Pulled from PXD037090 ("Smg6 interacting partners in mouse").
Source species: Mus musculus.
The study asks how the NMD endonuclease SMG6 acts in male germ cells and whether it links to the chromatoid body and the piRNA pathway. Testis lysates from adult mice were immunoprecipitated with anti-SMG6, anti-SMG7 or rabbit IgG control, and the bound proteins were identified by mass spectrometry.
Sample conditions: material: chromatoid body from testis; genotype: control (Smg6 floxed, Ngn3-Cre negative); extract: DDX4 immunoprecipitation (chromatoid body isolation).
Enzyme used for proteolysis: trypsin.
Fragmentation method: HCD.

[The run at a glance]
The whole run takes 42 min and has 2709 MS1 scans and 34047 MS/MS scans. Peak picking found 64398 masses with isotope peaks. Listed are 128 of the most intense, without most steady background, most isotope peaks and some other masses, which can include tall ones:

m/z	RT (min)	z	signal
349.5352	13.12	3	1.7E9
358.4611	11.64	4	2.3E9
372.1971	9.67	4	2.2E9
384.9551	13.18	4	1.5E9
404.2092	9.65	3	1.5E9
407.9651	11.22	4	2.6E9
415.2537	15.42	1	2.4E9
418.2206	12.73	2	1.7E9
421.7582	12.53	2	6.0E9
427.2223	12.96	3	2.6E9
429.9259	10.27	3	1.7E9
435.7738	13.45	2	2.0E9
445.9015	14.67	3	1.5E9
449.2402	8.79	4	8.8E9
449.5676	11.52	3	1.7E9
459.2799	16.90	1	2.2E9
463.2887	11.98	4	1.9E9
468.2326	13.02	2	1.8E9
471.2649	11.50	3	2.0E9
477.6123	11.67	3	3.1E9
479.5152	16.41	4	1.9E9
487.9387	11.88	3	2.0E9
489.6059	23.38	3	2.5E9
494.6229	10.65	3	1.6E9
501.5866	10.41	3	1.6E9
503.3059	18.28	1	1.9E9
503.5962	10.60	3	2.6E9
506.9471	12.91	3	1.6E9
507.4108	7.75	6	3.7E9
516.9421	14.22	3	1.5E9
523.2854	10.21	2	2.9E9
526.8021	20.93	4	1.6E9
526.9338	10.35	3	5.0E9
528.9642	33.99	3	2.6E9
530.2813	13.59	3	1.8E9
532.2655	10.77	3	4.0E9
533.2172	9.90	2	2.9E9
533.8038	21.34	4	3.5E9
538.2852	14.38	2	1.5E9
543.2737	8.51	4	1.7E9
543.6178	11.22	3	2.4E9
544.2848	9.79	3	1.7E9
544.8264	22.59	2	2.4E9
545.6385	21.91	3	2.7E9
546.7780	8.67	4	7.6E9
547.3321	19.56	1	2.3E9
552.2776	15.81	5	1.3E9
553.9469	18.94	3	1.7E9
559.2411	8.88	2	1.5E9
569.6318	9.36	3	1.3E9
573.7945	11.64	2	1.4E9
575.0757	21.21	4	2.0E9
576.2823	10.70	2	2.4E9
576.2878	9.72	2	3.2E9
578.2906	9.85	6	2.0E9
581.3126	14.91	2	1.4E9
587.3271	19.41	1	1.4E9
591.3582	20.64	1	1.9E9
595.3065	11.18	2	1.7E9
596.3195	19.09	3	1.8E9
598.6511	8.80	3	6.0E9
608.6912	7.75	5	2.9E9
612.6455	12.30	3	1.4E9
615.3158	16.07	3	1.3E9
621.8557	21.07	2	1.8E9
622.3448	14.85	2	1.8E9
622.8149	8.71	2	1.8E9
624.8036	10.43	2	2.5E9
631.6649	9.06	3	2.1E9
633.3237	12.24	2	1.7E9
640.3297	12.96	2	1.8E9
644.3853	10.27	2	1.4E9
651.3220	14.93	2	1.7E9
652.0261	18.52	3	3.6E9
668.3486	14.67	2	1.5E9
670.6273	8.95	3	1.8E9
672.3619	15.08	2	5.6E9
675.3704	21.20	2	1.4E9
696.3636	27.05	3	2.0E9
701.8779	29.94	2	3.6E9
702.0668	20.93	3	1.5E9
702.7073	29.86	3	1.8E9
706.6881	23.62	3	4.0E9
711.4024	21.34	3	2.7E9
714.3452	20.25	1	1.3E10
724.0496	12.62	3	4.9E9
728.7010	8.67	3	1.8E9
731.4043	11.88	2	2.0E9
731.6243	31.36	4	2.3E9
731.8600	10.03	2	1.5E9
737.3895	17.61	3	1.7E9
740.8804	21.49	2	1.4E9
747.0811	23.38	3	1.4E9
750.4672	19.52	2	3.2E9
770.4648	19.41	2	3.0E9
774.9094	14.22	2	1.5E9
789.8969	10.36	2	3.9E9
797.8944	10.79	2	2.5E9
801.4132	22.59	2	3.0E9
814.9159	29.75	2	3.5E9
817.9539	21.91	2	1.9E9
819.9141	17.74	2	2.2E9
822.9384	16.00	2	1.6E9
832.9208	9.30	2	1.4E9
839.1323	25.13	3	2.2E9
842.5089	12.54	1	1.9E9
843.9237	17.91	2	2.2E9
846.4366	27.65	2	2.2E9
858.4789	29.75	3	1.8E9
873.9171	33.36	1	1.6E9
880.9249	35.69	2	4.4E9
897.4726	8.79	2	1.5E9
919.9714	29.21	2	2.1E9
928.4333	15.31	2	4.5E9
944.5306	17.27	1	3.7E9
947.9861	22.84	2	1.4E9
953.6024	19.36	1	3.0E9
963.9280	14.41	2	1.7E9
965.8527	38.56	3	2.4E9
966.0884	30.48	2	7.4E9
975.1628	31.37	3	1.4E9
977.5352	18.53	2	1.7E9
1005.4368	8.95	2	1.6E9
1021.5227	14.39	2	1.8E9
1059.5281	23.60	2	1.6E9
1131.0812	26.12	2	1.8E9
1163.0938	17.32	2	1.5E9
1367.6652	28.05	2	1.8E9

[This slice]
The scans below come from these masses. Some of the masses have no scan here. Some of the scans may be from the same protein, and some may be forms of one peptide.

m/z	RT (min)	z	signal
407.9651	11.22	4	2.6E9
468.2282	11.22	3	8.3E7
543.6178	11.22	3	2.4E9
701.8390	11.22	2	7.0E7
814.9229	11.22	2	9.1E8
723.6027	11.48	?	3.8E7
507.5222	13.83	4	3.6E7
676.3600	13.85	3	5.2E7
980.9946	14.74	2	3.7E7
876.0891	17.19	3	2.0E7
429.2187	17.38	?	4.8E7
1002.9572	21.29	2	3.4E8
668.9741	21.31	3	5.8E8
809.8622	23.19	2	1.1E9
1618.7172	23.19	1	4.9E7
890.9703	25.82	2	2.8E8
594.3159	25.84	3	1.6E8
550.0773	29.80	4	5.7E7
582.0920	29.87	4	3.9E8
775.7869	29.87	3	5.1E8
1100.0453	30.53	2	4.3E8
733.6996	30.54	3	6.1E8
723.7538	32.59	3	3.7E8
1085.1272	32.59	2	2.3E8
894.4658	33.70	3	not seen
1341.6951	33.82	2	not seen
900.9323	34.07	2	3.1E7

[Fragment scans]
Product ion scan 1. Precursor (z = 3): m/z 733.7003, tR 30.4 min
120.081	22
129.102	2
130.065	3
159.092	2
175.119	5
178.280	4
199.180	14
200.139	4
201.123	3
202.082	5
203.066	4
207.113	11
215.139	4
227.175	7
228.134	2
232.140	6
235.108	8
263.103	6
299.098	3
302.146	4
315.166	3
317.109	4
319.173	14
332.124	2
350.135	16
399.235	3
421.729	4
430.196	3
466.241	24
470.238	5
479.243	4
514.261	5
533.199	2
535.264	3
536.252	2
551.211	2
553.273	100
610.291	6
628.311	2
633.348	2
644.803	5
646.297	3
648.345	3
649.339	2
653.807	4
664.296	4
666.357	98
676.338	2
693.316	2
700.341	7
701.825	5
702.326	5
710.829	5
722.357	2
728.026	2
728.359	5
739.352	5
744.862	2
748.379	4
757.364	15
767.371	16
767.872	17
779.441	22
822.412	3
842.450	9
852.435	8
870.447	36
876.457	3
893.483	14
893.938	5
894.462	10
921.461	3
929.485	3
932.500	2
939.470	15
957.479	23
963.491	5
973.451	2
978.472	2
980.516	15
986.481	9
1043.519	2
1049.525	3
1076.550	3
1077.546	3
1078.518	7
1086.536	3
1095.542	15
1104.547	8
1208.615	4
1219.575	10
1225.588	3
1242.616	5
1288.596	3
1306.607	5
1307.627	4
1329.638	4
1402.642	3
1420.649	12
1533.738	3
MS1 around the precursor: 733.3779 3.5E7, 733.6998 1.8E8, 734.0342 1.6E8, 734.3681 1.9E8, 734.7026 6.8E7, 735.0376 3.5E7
Ions assigned:
553.273,y5
666.357,y6
870.447,b7
466.241,y4
957.479,b8
779.441,y7
120.081,imm F
767.872,b13^2 iso1
767.371,b13^2
350.135,int(SFD)
1095.542,y10
939.470,b8-H2O
980.516,y9
757.364,b6
199.180,int(LL-CO)
319.173,y3
893.483,y8
1420.649,b12
207.113,int(SF-CO)
1219.575,b10
842.450,a7
235.108,int(SF)
852.435,b7-H2O
1104.547,b9
1078.518,y10-NH3
227.175,int(LL)
700.341,b5
232.140,y2
610.291,b10^2
263.103,int(FD)
470.238,b8-H2O^2
963.491,y9-NH3
202.082,int(SN)
175.119,y1
710.829,b12^2
702.326,b12-H2O^2 iso1
728.359,prec-NH3^3 iso1
1242.616,y11
701.825,b12-H2O^2
1306.607,b11
739.352,b6-H2O
644.803,b11-H2O^2
514.261,b4
653.807,b11^2
200.139,int(NL-CO)
317.109,int(DSN)
479.243,b8^2
302.146,y3-NH3
1329.638,y12
215.139,a2
203.066,int(DS)
315.166,int(SNL)
648.345,y6-H2O
1533.738,b13
201.123,int(LS)
535.264,y5-H2O
1077.546,a9 iso1
1288.596,b11-H2O
1225.588,y11-NH3
430.196,int(DSNL)
1402.642,b12-H2O
929.485,a8
399.235,b3
876.457,y8-NH3
1086.536,b9-H2O
1076.550,a9
299.098,int(DSN-H2O)
159.092,imm W
728.026,prec-NH3^3
228.134,int(NL)
536.252,y5-NH3
332.124,int(SFD-H2O)
Leading candidate: ELRDWGLSFDSNLLSFSGR 99%
From: Piwi-like protein 1 (Piwil1, Q9JMB7)

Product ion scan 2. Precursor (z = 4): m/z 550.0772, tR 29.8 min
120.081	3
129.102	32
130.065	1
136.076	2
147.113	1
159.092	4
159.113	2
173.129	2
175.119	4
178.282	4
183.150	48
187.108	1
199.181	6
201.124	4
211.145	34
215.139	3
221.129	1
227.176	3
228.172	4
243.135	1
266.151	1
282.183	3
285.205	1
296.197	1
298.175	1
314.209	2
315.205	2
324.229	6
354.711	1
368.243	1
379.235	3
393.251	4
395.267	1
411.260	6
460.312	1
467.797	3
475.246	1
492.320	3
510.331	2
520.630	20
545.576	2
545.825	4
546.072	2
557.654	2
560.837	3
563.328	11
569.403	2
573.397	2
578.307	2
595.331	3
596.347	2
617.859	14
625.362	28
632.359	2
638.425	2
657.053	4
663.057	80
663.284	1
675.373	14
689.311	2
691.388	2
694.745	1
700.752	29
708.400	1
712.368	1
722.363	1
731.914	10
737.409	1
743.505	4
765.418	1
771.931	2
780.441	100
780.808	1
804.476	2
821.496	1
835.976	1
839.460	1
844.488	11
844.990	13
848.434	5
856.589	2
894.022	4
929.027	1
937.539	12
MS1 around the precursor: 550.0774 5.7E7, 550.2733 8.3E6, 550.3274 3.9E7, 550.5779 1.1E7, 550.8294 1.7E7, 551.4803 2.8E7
Ions assigned:
780.441,y12^2
663.057,y16^3
183.150,a2
211.145,b2
700.752,y17^3
625.362,y15^3
520.630,y12^3
675.373,y10^2
617.859,y9^2
844.990,y13^2 iso1
937.539,y15^2
844.488,y13^2
563.328,y13^3
731.914,y11^2
411.260,b4
324.229,b3
199.181,int(LI-CO)
175.119,y1
894.022,y14^2
393.251,b4-H2O
159.092,imm W
228.172,int(VK)
545.825,prec-NH3^4
201.124,int(IS)
492.320,b5-H2O
560.837,y8^2
467.797,y7^2
227.176,int(LI)
595.331,y4
632.359,b11^2
546.072,prec-NH3^4 iso1
159.113,int(SV-CO)
596.347,y14^3
771.931,y12-NH3^2
638.425,b6
136.076,imm Y
173.129,int(IS-CO)
804.476,y6-NH3
510.331,b5
545.576,prec-H2O^4
578.307,y4-NH3
691.388,y5-NH3
314.209,int(LIS)
315.205,int(SVK)
296.197,int(LIS-H2O)
821.496,y6
187.108,int(SV)
835.976,y13-NH3^2
929.027,y15-NH3^2
354.711,y5^2
368.243,b7^2
Leading candidate: PLISVKPLDNWLLIYTRR 99%
From: Piwi-like protein 1 (Piwil1, Q9JMB7)

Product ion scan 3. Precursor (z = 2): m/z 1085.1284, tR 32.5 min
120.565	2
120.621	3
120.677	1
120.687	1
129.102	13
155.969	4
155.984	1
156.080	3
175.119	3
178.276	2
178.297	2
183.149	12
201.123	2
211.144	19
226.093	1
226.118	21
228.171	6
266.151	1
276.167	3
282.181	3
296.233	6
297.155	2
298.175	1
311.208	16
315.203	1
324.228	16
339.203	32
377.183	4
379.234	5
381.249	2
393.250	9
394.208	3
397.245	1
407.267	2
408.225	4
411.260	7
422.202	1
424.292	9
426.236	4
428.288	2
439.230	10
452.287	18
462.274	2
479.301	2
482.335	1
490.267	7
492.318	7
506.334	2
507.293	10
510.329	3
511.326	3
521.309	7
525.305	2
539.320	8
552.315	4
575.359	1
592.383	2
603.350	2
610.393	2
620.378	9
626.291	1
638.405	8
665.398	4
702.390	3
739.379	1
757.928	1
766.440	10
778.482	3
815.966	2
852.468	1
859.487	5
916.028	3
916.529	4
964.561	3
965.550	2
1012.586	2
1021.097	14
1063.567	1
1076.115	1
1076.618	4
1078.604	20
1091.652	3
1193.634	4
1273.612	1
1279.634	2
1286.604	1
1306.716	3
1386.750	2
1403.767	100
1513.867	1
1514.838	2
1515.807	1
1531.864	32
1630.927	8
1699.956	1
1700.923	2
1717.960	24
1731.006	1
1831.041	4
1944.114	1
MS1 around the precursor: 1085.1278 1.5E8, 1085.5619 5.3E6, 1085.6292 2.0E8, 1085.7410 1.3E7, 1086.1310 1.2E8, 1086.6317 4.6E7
Ions assigned:
1403.767,y11
339.203,b4
1531.864,y12
1717.960,y14
226.118,b3
1078.604,y8
211.144,int(PL)
452.287,b5
324.228,int(PLI)
311.208,a4
1021.097,y17^2
183.149,int(PL-CO)
766.440,y12^2
439.230,y3
620.378,b7-H2O
424.292,a5
1630.927,y13
539.320,b6
411.260,int(PLIS)
521.309,b6-H2O
228.171,int(VK)
859.487,y14^2
665.398,y5
1831.041,y15
916.529,y15^2 iso1
552.315,y4
1076.618,prec-NH3^2
1193.634,y9
511.326,a6
175.119,y1
916.028,y15^2
1306.716,y10
778.482,y6
510.329,int(PLISV)
702.390,y11^2
1091.652,b11
964.561,y7
282.181,int(APL)
276.167,y2
1386.750,y11-NH3
1700.923,y14-NH3
1514.838,y12-NH3
428.288,int(ISVK)
603.350,b12^2
1012.586,y17-NH3^2
201.123,int(IS)
815.966,y13^2
1076.115,prec-H2O^2
315.203,int(SVK)
1699.956,y14-H2O
739.379,int(PLDNWL)
1731.006,b16
422.202,y3-NH3
757.928,y12-NH3^2
626.291,int(PLDNW)
Leading candidate: GAPLISVKPLDNWLLIYTR 99%
From: Piwi-like protein 1 (Piwil1, Q9JMB7)

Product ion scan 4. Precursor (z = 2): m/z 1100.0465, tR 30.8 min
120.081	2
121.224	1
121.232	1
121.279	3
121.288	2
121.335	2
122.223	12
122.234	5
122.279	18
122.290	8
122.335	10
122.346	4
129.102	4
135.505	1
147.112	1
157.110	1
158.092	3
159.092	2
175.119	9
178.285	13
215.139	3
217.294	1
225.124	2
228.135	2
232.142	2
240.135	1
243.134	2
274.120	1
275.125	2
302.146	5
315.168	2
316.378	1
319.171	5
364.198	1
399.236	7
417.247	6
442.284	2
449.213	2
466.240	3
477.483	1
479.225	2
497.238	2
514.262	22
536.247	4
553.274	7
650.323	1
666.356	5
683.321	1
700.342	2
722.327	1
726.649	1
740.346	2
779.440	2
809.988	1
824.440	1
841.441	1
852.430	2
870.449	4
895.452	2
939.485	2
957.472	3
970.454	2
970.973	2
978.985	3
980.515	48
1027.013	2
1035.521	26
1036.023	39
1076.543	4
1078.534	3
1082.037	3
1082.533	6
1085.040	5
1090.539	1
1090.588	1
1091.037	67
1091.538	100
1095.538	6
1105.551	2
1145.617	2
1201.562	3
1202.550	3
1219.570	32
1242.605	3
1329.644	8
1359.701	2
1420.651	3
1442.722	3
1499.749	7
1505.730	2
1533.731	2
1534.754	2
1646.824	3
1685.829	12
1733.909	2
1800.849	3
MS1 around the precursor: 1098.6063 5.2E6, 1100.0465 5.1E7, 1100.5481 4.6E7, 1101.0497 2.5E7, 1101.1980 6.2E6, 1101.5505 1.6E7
The same neutral mass as scan 1, at another charge and at about the same time. The peaks in common include scan 1's y4, y5, y6, y7, y9, y10, y11 and y12.
Ions assigned:
1091.538,prec-NH3^2
1091.037,prec-H2O^2
980.515,y9
1036.023,y18^2 iso1
1219.570,b10
1035.521,y18^2
514.262,b4
1685.829,y15
175.119,y1
1329.644,y12
399.236,b3
553.274,y5
1499.749,y14
1095.538,y10
302.146,y3-NH3
666.356,y6
319.171,y3
870.449,b7
536.247,y5-NH3
158.092,y1-NH3
1202.550,b10-NH3
466.240,y4
1420.651,b12
1201.562,b10-H2O
1800.849,y16
978.985,y17^2
1242.605,y11
215.139,a2
957.472,b8
1646.824,b14
1442.722,y13
120.081,imm F
449.213,y4-NH3
497.238,b4-NH3
1027.013,y18-NH3^2
700.342,b5
779.440,y7
232.142,y2
1505.730,a13
1533.731,b13
852.430,b7-H2O
243.134,b2
225.124,b2-H2O
228.135,int(NL)
315.168,int(SNL)
159.092,imm W
683.321,b5-NH3
157.110,y1-H2O
Leading candidate: ELRDWGLSFDSNLLSFSGR 99%
From: Piwi-like protein 1 (Piwil1, Q9JMB7)

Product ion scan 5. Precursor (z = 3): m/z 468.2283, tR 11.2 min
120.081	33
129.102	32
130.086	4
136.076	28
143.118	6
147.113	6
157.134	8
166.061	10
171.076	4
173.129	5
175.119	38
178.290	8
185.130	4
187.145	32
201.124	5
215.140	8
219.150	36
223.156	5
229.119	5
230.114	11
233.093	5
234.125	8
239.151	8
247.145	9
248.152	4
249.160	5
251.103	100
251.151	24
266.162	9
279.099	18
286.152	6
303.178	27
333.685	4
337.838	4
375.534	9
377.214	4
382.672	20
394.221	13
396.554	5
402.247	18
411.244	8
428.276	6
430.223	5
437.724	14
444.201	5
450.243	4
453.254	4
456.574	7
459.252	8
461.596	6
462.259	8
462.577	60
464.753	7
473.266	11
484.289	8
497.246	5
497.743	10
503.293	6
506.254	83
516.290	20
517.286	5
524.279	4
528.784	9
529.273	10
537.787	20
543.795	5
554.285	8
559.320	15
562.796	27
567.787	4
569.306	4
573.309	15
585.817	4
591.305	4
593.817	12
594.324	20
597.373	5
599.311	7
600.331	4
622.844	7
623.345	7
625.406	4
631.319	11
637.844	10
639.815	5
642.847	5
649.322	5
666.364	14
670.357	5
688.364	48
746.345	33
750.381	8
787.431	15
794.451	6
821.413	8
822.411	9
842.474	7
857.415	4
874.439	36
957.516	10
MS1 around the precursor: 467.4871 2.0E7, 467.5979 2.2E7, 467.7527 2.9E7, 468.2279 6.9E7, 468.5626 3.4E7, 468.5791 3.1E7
Ions assigned:
251.103,a2
506.254,y8^2
175.119,y1
874.439,y7
746.345,y6
136.076,imm Y
562.796,y9^2
303.178,y2
516.290,y4
402.247,y3
279.099,b2
437.724,y7^2
631.319,y5
497.743,y8-NH3^2
375.534,y9^3
554.285,y9-NH3^2
286.152,y2-NH3
444.201,b7^2
497.246,y8-H2O^2
857.415,y7-NH3
337.838,y8^3
Leading candidate: DYIHKDDNVQR 99%
From: Piwi-like protein 1 (Piwil1, Q9JMB7)

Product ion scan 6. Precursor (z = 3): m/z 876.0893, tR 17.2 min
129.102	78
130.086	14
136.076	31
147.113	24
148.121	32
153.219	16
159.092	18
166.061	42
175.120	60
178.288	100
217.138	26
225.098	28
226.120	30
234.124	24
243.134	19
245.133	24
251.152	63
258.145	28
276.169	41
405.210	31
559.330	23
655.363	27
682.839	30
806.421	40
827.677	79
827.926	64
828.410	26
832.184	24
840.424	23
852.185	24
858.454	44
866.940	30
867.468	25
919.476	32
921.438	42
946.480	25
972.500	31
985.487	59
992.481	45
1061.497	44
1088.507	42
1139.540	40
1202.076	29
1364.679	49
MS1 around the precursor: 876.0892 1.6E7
Ions assigned:
251.152,b2
175.120,y1
1364.679,y11
992.481,y8
921.438,y7
276.169,y2
1139.540,y9
806.421,y6
405.210,y3
136.076,imm Y
682.839,y11^2
159.092,imm W
Leading candidate: IHQGGKTFDYNPQFADWSKETR at M+1 85%
From: Piwi-like protein 1 (Piwil1, Q9JMB7)

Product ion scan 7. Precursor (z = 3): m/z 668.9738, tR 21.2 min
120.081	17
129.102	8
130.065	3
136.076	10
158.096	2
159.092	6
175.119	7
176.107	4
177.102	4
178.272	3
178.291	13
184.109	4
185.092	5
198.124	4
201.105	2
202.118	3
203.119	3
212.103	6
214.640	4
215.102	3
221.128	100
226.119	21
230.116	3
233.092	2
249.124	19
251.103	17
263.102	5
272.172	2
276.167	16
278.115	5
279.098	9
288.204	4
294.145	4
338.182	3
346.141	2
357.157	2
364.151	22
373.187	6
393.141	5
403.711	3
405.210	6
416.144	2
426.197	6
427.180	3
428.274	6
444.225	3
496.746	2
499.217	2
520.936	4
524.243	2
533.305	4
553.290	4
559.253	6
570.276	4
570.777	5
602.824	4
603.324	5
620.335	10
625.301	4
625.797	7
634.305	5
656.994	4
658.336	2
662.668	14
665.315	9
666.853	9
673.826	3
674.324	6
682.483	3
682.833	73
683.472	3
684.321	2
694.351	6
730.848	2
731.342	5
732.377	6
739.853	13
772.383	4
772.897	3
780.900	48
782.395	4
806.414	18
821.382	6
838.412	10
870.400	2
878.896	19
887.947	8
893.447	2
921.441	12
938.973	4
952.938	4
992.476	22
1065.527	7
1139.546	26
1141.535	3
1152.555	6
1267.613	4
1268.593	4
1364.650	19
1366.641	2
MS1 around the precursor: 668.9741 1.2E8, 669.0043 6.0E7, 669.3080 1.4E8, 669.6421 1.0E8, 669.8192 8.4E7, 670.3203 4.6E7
Ions assigned:
221.128,a2
682.833,y11^2
1139.546,y9
992.476,y8
364.151,b3
226.119,int(PQ)
1364.650,y11
878.896,y14^2
249.124,b2
806.414,y6
251.103,int(DY-CO)
120.081,imm F
276.167,y2
739.853,y12^2
921.441,y7
620.335,y5
136.076,imm Y
279.098,int(DY)
625.797,y10-NH3^2
175.119,y1
159.092,imm W
373.187,int(PQF)
405.210,y3
212.103,int(NP)
821.382,y13^2
674.324,y11-NH3^2
559.253,int(PQFAD)
570.777,y9^2 iso1
634.305,y10^2
731.342,y12-NH3^2
278.115,int(YN)
263.102,int(FD)
393.141,int(DYN)
184.109,int(NP-CO)
198.124,int(PQ-CO)
570.276,y9^2
1267.613,y10
533.305,y4
625.301,y10-H2O^2
673.826,y11-H2O^2
403.711,y6^2
444.225,int(PQFA)
730.848,y12-H2O^2
346.141,b3-H2O
496.746,y8^2
Leading candidate: TFDYNPQFADWSKETR 99%
From: Piwi-like protein 1 (Piwil1, Q9JMB7)

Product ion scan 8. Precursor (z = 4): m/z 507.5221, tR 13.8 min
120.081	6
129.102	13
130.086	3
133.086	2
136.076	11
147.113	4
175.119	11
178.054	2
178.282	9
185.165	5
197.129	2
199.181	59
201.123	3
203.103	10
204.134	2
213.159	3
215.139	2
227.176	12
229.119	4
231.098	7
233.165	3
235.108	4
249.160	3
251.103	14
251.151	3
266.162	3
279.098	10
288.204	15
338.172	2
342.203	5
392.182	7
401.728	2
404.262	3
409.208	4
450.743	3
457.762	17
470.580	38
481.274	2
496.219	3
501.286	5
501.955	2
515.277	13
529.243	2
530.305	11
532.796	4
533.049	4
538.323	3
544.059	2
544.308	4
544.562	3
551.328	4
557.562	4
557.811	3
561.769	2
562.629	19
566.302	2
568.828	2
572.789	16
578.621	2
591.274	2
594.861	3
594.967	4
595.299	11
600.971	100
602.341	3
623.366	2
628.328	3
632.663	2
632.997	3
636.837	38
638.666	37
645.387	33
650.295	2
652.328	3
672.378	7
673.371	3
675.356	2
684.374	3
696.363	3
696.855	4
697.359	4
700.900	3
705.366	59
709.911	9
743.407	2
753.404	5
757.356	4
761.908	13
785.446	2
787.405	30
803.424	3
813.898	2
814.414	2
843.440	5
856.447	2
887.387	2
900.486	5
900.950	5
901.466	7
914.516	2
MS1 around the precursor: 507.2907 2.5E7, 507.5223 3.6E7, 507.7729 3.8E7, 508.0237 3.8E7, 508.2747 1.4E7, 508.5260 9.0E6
Ions assigned:
600.971,y14^3
705.366,y11^2
199.181,a2
470.580,y11^3
636.837,y10^2
638.666,y15^3
562.629,y13^3
457.762,y7^2
572.789,y9^2
288.204,y2
251.103,int(DY-CO)
515.277,y8^2
761.908,y12^2
227.176,b2
136.076,imm Y
175.119,y1
279.098,int(DY)
392.182,int(IDY)
342.203,b3
900.950,y14^2
843.440,y13^2
697.359,y11-NH3^2 iso1
229.119,int(ID)
696.855,y11-NH3^2
628.328,y10-NH3^2
251.151,int(IH)
684.374,y5-NH3
696.363,y11-H2O^2
496.219,int(HKDD)
266.162,int(HK)
201.123,int(ID-CO)
529.243,int(DYIH)
914.516,y7
Leading candidate: LIDYIHKDDNVQRELR 99%
From: Piwi-like protein 1 (Piwil1, Q9JMB7)

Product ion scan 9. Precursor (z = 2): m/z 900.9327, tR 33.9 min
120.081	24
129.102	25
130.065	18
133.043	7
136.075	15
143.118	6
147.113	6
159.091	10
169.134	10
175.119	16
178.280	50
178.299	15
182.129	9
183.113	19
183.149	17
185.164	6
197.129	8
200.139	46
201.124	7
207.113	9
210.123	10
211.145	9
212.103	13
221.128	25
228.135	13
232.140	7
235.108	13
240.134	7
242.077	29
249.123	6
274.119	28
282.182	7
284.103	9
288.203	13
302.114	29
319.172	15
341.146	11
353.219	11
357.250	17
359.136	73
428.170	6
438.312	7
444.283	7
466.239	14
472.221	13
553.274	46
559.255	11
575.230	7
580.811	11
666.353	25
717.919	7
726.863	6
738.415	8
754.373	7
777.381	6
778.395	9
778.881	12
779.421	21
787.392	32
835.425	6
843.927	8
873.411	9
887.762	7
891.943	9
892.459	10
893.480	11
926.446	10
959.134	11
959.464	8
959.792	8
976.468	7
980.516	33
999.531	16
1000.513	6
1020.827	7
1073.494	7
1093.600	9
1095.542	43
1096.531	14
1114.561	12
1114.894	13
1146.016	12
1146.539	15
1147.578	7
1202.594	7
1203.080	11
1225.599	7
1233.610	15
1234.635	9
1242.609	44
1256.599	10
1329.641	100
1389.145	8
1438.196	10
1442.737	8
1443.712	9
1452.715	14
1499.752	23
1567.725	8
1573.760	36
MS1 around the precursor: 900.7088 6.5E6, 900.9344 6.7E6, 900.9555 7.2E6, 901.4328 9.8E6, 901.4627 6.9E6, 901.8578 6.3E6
Compared with scan 4, the neutral mass is about 398.23 Da lighter. Recurring here: scan 4's y5, y6, y9, y10, y11, y12, y13 and y14. Moved by the same mass: that scan's b5 to 302.114 (b2 here), b7 to 472.221 (b4 here), b8 to 559.255 (b5 here).
Ions assigned:
1329.641,y12
359.136,b3
553.274,y5
1242.609,y11
1095.542,y10
980.516,y9
302.114,b2
274.119,a2
666.353,y6
120.081,imm F
1499.752,y14
175.119,y1
319.172,y3
466.239,y4
472.221,b4
893.480,y8
559.255,b5
159.091,imm W
284.103,b2-H2O
1442.737,y13
1225.599,y11-NH3
232.140,y2
Leading candidate: DWGLSFDSNLLSFSGR 99%
From: Piwi-like protein 1 (Piwil1, Q9JMB7)
Likely co-fragmented peptide: QVPNESFFNFFSPLK, 2+, precursor 900.95. Ions: y1 147.113, b2 228.135, y3 357.250, y4 444.283, y6 738.415, y8 999.531, y13 1573.760

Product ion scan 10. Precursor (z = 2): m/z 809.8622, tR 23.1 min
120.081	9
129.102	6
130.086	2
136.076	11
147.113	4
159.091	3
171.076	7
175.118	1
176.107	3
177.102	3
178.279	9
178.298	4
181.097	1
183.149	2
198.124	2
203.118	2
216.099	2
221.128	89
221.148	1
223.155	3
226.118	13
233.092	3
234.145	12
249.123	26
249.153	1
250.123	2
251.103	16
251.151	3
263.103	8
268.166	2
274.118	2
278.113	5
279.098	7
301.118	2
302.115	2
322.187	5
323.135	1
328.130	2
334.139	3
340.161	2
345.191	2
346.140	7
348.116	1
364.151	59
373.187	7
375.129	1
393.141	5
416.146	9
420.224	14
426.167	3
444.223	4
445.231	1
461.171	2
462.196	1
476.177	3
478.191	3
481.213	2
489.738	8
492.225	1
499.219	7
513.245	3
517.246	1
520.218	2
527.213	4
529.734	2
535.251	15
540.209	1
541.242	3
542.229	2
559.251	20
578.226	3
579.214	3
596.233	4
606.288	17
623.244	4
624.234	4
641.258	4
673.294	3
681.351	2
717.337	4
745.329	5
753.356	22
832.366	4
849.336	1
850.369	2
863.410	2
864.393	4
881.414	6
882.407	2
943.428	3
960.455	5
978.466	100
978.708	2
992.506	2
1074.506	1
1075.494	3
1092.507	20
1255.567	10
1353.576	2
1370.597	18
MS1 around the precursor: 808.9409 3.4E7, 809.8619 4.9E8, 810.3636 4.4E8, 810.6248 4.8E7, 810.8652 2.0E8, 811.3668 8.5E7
Against scan 7, this peptide measures about 386.19 Da lighter. Shared peaks include scan 7's b2 and b3. Shifted by that mass: scan 7's y4 to 147.113 (y1 here), y5 to 234.145 (y2 here), y6 to 420.224 (y3 here), y7 to 535.251 (y4 here), y8 to 606.288 (y5 here).
Ions assigned:
978.466,y8
221.128,a2
364.151,b3
249.123,b2
753.356,y6
1092.507,y9
559.251,int(PQFAD)
1370.597,y11
606.288,y5
251.103,int(DY-CO)
535.251,y4
420.224,y3
226.118,int(PQ)
234.145,y2
136.076,imm Y
1255.567,y10
120.081,imm F
489.738,y8^2
263.103,int(FD)
373.187,int(PQF)
279.098,int(DY)
346.140,b3-H2O
499.219,a4
881.414,y7
129.102,y1-H2O
278.113,int(YN)
393.141,int(DYN)
745.329,int(PQFADW)
960.455,y8-H2O
624.234,b5-NH3
864.393,y7-NH3
147.113,y1
527.213,b4
444.223,int(PQFA)
641.258,b5
623.244,b5-H2O
334.139,int(FAD)
159.091,imm W
426.167,int(FDY)
130.086,y1-NH3
340.161,int(NPQ)
863.410,y7-H2O
274.118,int(WS)
1353.576,y11-NH3
198.124,int(PQ-CO)
302.115,int(DW)
520.218,int(FADW)
1074.506,y9-H2O
849.336,b7-NH3
462.196,int(QFAD)
540.209,int(FDYN)
Leading candidate: TFDYNPQFADWSK 99%
From: Piwi-like protein 1 (Piwil1, Q9JMB7)

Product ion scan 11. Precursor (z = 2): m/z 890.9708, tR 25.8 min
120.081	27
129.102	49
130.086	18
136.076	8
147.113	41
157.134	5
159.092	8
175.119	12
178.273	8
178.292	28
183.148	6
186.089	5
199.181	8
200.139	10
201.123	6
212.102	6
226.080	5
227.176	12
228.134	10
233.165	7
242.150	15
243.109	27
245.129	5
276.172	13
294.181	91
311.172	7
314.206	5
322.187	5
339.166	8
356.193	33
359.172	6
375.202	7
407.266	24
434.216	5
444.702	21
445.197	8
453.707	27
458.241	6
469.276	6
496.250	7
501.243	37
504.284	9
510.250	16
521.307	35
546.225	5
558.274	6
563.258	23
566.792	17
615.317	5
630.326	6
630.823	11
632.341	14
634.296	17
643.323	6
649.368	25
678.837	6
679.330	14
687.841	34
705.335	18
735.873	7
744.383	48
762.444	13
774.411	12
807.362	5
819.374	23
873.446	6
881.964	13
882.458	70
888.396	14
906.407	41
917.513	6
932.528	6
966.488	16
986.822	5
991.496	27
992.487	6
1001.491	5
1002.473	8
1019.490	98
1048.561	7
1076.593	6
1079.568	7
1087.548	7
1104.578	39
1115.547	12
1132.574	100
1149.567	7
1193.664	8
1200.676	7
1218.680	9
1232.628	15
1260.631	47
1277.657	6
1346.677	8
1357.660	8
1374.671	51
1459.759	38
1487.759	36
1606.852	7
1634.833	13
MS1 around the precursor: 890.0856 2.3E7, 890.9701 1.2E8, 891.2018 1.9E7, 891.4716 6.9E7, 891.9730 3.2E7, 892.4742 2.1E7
Ions assigned:
1132.574,b10
1019.490,b9
294.181,y2
882.458,prec-NH3^2
1374.671,b12
129.102,y1-H2O
744.383,b13^2
1260.631,b11
147.113,y1
906.407,b8
1104.578,a10
1459.759,a13
501.243,b9-H2O^2
1487.759,b13
521.307,y4
687.841,b12^2
356.193,int(IQN)
453.707,b8^2
991.496,a9
243.109,int(QN)
120.081,imm F
649.368,y5
407.266,y3
563.258,b4
819.374,b7
444.702,b8-H2O^2
705.335,b6
130.086,y1-NH3
566.792,b10^2
634.296,b5
510.250,b9^2
242.150,int(IQ)
632.341,y5-NH3
679.330,b12-NH3^2
888.396,b8-H2O
1634.833,b14
881.964,prec-H2O^2
276.172,y2-H2O
762.444,y6
227.176,int(LI)
1115.547,b10-NH3
630.823,b11^2
228.134,int(NL)
200.139,int(NL-CO)
504.284,y4-NH3
1218.680,y11
1346.677,a12
445.197,b8-NH3^2
1002.473,b9-NH3
136.076,imm Y
199.181,int(LI-CO)
1357.660,b12-NH3
1200.676,y11-H2O
375.202,int(NLF)
735.873,b13-NH3^2
558.274,b10-NH3^2
678.837,b12-H2O^2
201.123,int(SL)
469.276,int(LIQN)
434.216,b3
1001.491,b9-H2O
314.206,int(SLI)
546.225,b4-NH3
186.089,int(AN)
Leading candidate: RNYEAANSLIQNLFK 99%
From: Piwi-like protein 1 (Piwil1, Q9JMB7)

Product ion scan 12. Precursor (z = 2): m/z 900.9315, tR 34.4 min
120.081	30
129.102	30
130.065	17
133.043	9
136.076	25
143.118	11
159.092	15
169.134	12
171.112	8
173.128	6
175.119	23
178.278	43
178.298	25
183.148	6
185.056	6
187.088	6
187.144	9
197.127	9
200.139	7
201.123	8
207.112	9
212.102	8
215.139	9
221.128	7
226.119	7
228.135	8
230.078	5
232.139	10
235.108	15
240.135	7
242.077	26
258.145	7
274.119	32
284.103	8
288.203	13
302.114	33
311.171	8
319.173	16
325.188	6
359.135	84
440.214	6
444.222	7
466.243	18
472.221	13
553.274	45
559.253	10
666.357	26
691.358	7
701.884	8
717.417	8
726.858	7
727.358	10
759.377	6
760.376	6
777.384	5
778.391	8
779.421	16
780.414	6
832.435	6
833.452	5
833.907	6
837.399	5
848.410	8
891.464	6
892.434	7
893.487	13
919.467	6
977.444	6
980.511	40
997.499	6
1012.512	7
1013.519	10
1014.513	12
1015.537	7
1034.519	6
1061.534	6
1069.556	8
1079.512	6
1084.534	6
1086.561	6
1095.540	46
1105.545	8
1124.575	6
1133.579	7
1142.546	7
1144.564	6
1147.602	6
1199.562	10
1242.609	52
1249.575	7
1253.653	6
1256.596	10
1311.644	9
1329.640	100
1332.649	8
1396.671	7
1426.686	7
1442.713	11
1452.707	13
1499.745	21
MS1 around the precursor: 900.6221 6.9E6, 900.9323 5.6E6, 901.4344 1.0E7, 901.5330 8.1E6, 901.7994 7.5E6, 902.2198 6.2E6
Same precursor as scan 9 and at about the same time. The peaks in common include that scan's y6, y8, y9, y10, y11, y12, y13 and y14.
Ions assigned:
1329.640,y12
359.135,b3
1242.609,y11
1095.540,y10
553.274,y5
980.511,y9
302.114,b2
274.119,a2
120.081,imm F
666.357,y6
175.119,y1
1499.745,y14
466.243,y4
319.173,y3
159.092,imm W
235.108,int(SF)
893.487,y8
472.221,b4
1442.713,y13
143.118,int(GL-CO)
232.139,y2
559.253,b5
1311.644,y12-H2O
207.112,int(SF-CO)
171.112,int(GL)
228.135,int(NL)
284.103,b2-H2O
201.123,int(LS)
258.145,int(GLS)
240.135,int(GLS-H2O)
200.139,int(NL-CO)
892.434,prec-NH3^2
444.222,a4
173.128,int(LS-CO)
Leading candidate: DWGLSFDSNLLSFSGR 99%
From: Piwi-like protein 1 (Piwil1, Q9JMB7)

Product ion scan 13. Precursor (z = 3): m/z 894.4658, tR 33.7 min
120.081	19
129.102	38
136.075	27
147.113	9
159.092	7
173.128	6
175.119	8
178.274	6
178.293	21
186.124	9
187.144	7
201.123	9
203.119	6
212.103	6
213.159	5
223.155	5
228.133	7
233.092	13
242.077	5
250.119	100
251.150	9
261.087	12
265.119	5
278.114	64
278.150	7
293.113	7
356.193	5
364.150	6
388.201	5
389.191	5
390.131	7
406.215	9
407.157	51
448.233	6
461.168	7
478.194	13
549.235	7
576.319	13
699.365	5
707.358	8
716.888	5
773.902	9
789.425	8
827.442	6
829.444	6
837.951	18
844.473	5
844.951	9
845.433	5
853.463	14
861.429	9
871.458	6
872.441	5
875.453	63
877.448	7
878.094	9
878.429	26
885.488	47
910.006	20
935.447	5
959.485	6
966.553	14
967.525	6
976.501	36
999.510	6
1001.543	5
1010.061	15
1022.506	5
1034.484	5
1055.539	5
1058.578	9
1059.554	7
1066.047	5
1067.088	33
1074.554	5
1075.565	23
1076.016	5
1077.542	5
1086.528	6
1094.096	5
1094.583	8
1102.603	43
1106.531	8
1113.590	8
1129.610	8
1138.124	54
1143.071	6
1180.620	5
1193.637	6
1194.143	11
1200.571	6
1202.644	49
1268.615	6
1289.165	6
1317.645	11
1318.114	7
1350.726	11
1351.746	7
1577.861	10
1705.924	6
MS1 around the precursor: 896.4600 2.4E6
Ions assigned:
250.119,a2
278.114,b2
875.453,y8
1138.124,y21^2
407.157,b3
1202.644,y22^2
1102.603,y20^2
129.102,y1-H2O
976.501,y9
1067.088,y19^2
136.075,imm Y
1075.565,y10
910.006,y16^2
120.081,imm F
1010.061,y18^2
966.553,y17^2
853.463,b15^2
576.319,y5
478.194,b4
261.087,b2-NH3
1194.143,y22-NH3^2
1350.726,y12
1577.861,y14
406.215,y3
1058.578,y19-NH3^2
147.113,y1
201.123,int(SL)
844.951,b15-NH3^2
707.358,y6
789.425,y14^2
1129.610,y21-NH3^2
293.113,int(YE)
549.235,b5
228.133,int(NL)
278.150,y2
461.168,b4-NH3
390.131,b3-NH3
1705.924,b15
1193.637,b22-H2O^2
1086.528,b10-H2O
1200.571,b11-H2O
959.485,y9-NH3
364.150,int(YEA)
173.128,int(SL-CO)
1094.096,y20-NH3^2
389.191,y3-NH3
265.119,int(YE-CO)
388.201,y3-H2O
1001.543,y18-NH3^2
356.193,int(IQN)
Leading candidate: NYEAANSLIQNLFKVTPAMGIQMK 99%
From: Piwi-like protein 1 (Piwil1, Q9JMB7)

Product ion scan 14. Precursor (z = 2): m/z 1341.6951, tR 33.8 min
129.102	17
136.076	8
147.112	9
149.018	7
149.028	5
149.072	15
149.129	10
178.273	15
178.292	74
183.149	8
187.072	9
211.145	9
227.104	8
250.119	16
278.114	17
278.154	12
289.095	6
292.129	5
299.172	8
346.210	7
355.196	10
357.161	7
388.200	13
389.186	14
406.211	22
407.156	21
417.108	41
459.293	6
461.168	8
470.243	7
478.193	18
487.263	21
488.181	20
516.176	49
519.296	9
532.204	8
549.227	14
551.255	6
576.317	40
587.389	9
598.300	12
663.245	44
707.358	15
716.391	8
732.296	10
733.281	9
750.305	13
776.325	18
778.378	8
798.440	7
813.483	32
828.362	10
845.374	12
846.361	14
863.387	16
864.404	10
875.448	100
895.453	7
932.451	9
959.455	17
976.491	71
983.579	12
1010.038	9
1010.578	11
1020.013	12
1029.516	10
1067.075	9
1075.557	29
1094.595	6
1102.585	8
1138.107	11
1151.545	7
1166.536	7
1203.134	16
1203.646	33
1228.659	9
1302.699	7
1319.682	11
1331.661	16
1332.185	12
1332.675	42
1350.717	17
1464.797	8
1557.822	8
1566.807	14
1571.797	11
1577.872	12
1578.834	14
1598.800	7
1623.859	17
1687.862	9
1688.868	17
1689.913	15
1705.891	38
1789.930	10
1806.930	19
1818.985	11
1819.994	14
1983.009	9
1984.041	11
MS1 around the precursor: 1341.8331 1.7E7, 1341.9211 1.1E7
Ions assigned:
875.448,y8
1332.675,prec-NH3^2
576.317,y5
1705.891,b15
1203.646,y11
1075.557,y10
406.211,y3
407.156,b3
1806.930,b16
478.193,b4
129.102,y1-H2O
1350.717,y12
278.114,b2
959.455,b9-NH3
1688.868,b15-NH3
250.119,a2
1331.661,b12
863.387,b8
707.358,y6
389.186,y3-NH3
549.227,b5
846.361,b8-NH3
1819.994,y16 iso1
750.305,b7
388.200,y3-H2O
278.154,y2
1332.185,prec-H2O^2
1577.872,y14
598.300,int(PAMGIQ)
845.374,b8-H2O
1818.985,y16
1138.107,y21^2
732.296,b7-H2O
1789.930,b16-NH3
1067.075,y19^2
147.112,y1
733.281,b7-NH3
1687.862,b15-H2O
519.296,y4
1102.585,y20^2
461.168,b4-NH3
299.172,int(GIQ)
136.076,imm Y
532.204,b5-NH3
895.453,b16-NH3^2
470.243,int(PAMGI)
357.161,int(PAMG)
Leading candidate: NYEAANSLIQNLFKVTPAMGIQMK at M+1 99%
From: Piwi-like protein 1 (Piwil1, Q9JMB7)

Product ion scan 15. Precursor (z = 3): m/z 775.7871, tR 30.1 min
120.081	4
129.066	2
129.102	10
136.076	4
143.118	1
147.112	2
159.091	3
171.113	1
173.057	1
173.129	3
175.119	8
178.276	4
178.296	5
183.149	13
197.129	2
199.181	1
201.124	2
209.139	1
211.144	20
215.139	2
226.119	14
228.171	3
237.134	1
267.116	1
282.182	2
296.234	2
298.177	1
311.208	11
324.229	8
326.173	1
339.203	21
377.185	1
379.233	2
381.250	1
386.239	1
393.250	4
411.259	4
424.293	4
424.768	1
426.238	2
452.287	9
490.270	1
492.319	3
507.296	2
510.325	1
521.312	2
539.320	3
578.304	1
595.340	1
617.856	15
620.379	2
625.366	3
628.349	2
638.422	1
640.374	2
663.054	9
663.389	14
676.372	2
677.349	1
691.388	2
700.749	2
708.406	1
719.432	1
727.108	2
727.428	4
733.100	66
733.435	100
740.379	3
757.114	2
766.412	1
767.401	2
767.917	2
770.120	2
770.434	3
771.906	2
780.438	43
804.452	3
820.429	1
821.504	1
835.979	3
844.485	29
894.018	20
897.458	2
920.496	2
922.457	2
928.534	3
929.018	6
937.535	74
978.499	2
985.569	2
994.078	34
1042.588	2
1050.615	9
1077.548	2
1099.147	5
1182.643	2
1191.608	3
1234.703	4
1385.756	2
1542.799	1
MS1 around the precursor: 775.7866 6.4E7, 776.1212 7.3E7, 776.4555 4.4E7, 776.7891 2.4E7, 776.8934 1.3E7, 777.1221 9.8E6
Compared with scan 2, the neutral mass is about 128.06 Da heavier. The peaks in common include that scan's y1, y6, y9^2, y12^2, y13^2, y14^2, y15^2 and y17^3. Shifted by that mass: scan 2's b2 to 339.203 (b4 here), b3 to 452.287 (b5 here), b4 to 539.320 (b6 here).
Ions assigned:
733.435,y18^3 iso1
937.535,y15^2
733.100,y18^3
780.438,y12^2
994.078,y16^2
844.485,y13^2
339.203,b4
211.144,int(PL)
894.018,y14^2
617.856,y9^2
226.119,b3
183.149,int(PL-CO)
311.208,a4
1050.615,y17^2
452.287,b5
175.119,y1
324.229,int(PLI)
929.018,y15-NH3^2
1099.147,y18^2
424.293,a5
411.259,int(PLIS)
1234.703,y9
136.076,imm Y
159.091,imm W
173.129,int(IS-CO)
928.534,y15-H2O^2
835.979,y13-NH3^2
228.171,int(VK)
539.320,b6
700.749,y17^3
985.569,y16-NH3^2
691.388,y5-NH3
620.379,b7-H2O
282.182,int(APL)
201.124,int(IS)
521.312,b6-H2O
129.066,b2
638.422,int(PLISVK)
578.304,y4-NH3
821.504,y6
510.325,int(PLISV)
326.173,int(PLD)
Leading candidate: GAPLISVKPLDNWLLIYTRR 99%
From: Piwi-like protein 1 (Piwil1, Q9JMB7)

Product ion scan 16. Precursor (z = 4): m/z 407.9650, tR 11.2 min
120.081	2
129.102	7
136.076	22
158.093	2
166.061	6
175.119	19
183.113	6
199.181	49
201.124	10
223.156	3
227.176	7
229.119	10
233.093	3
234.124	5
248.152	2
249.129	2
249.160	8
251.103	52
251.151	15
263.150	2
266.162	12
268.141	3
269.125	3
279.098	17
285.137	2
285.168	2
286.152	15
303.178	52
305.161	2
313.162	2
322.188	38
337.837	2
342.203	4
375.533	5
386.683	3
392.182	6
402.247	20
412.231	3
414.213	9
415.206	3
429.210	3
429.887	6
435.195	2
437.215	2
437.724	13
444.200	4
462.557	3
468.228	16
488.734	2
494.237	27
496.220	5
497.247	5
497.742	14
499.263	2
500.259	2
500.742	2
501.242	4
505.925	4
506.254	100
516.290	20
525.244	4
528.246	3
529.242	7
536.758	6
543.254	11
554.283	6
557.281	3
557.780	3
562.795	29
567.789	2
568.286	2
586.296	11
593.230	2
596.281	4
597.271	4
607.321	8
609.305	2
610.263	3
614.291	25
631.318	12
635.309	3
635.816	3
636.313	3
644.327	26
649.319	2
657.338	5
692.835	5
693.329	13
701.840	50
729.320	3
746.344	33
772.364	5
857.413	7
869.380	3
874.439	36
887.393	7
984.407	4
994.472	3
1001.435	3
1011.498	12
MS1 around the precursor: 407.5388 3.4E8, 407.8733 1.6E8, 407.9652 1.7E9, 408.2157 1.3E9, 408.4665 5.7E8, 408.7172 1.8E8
Relative to scan 5, this peptide measures about 226.17 Da heavier. The two peak together, so the shorter may have broken off the longer in the ion source. Shared peaks include that scan's y5, y6, y7, y7^2, y8^2, y8^3, y9^2 and y9^3. Moved by the same mass, divided by the ion's charge: scan 5's b7^2 to 557.281 (b9^2 here).
Ions assigned:
506.254,y8^2
303.178,y2
251.103,int(DY-CO)
701.840,y11^2
199.181,a2
874.439,y7
746.344,y6
562.795,y9^2
644.327,y10^2
614.291,y5-NH3
136.076,imm Y
516.290,y4
402.247,y3
175.119,y1
279.098,int(DY)
468.228,y11^3
251.151,int(IH)
286.152,y2-NH3
497.742,y8-NH3^2
437.724,y7^2
693.329,y11-NH3^2
266.162,int(HK)
631.318,y5
1011.498,y8
229.119,int(ID)
201.124,int(ID-CO)
414.213,int(YIH)
227.176,b2
529.242,int(DYIH)
857.413,y7-NH3
554.283,y9-NH3^2
429.887,y10^3
392.182,int(IDY)
497.247,y8-H2O^2
496.220,int(HKDD)
375.533,y9^3
692.835,y11-H2O^2
505.925,y12^3
342.203,b3
429.210,y7-NH3^2
223.156,int(IH-CO)
636.313,y10-NH3^2 iso1
557.780,b9^2 iso1
994.472,y8-NH3
635.816,y10-NH3^2
729.320,y6-NH3
557.281,b9^2
285.168,y2-H2O
158.093,y1-NH3
499.263,y4-NH3
337.837,y8^3
Leading candidate: LIDYIHKDDNVQR 99%
From: Piwi-like protein 1 (Piwil1, Q9JMB7)
Likely co-fragmented peptide: EREQALGDFR, 3+, precursor 407.54. Ions: y2 322.188, y3 437.215, y4 494.237, b4 543.254, y5 607.321

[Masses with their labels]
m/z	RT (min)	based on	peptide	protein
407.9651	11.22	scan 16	LIDYIHKDDNVQR	Piwil1
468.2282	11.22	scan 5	DYIHKDDNVQR	Piwil1
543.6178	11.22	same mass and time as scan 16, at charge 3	LIDYIHKDDNVQR	Piwil1
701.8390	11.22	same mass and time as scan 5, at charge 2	DYIHKDDNVQR	Piwil1
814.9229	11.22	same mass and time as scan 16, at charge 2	LIDYIHKDDNVQR	Piwil1
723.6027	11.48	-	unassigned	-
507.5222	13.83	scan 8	LIDYIHKDDNVQRELR	Piwil1
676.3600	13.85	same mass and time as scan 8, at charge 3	LIDYIHKDDNVQRELR	Piwil1
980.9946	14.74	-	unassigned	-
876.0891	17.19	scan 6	IHQGGKTFDYNPQFADWSKETR at M+1	Piwil1
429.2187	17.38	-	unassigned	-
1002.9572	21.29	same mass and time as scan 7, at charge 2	TFDYNPQFADWSKETR	Piwil1
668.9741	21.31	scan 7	TFDYNPQFADWSKETR	Piwil1
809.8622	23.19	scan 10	TFDYNPQFADWSK	Piwil1
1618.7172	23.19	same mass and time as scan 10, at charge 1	TFDYNPQFADWSK	Piwil1
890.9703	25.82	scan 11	RNYEAANSLIQNLFK	Piwil1
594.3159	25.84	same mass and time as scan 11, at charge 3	RNYEAANSLIQNLFK	Piwil1
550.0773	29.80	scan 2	PLISVKPLDNWLLIYTRR	Piwil1
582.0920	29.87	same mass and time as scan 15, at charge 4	GAPLISVKPLDNWLLIYTRR	Piwil1
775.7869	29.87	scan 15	GAPLISVKPLDNWLLIYTRR	Piwil1
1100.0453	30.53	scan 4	ELRDWGLSFDSNLLSFSGR	Piwil1
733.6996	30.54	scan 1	ELRDWGLSFDSNLLSFSGR	Piwil1
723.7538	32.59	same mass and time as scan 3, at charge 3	GAPLISVKPLDNWLLIYTR	Piwil1
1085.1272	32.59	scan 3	GAPLISVKPLDNWLLIYTR	Piwil1
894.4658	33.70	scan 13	NYEAANSLIQNLFKVTPAMGIQMK	Piwil1
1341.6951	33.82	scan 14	NYEAANSLIQNLFKVTPAMGIQMK at M+1	Piwil1
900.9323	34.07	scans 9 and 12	DWGLSFDSNLLSFSGR	Piwil1

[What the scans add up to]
- Scans 1, 2, 3, 4, 5, 6, 7, 8, 9, 10, 11, 12, 13, 14, 15 and 16: 13 peptides of Piwi-like protein 1 (Piwil1, Q9JMB7). These scans cover residues 425-456 and 463-528 of its 862 residues.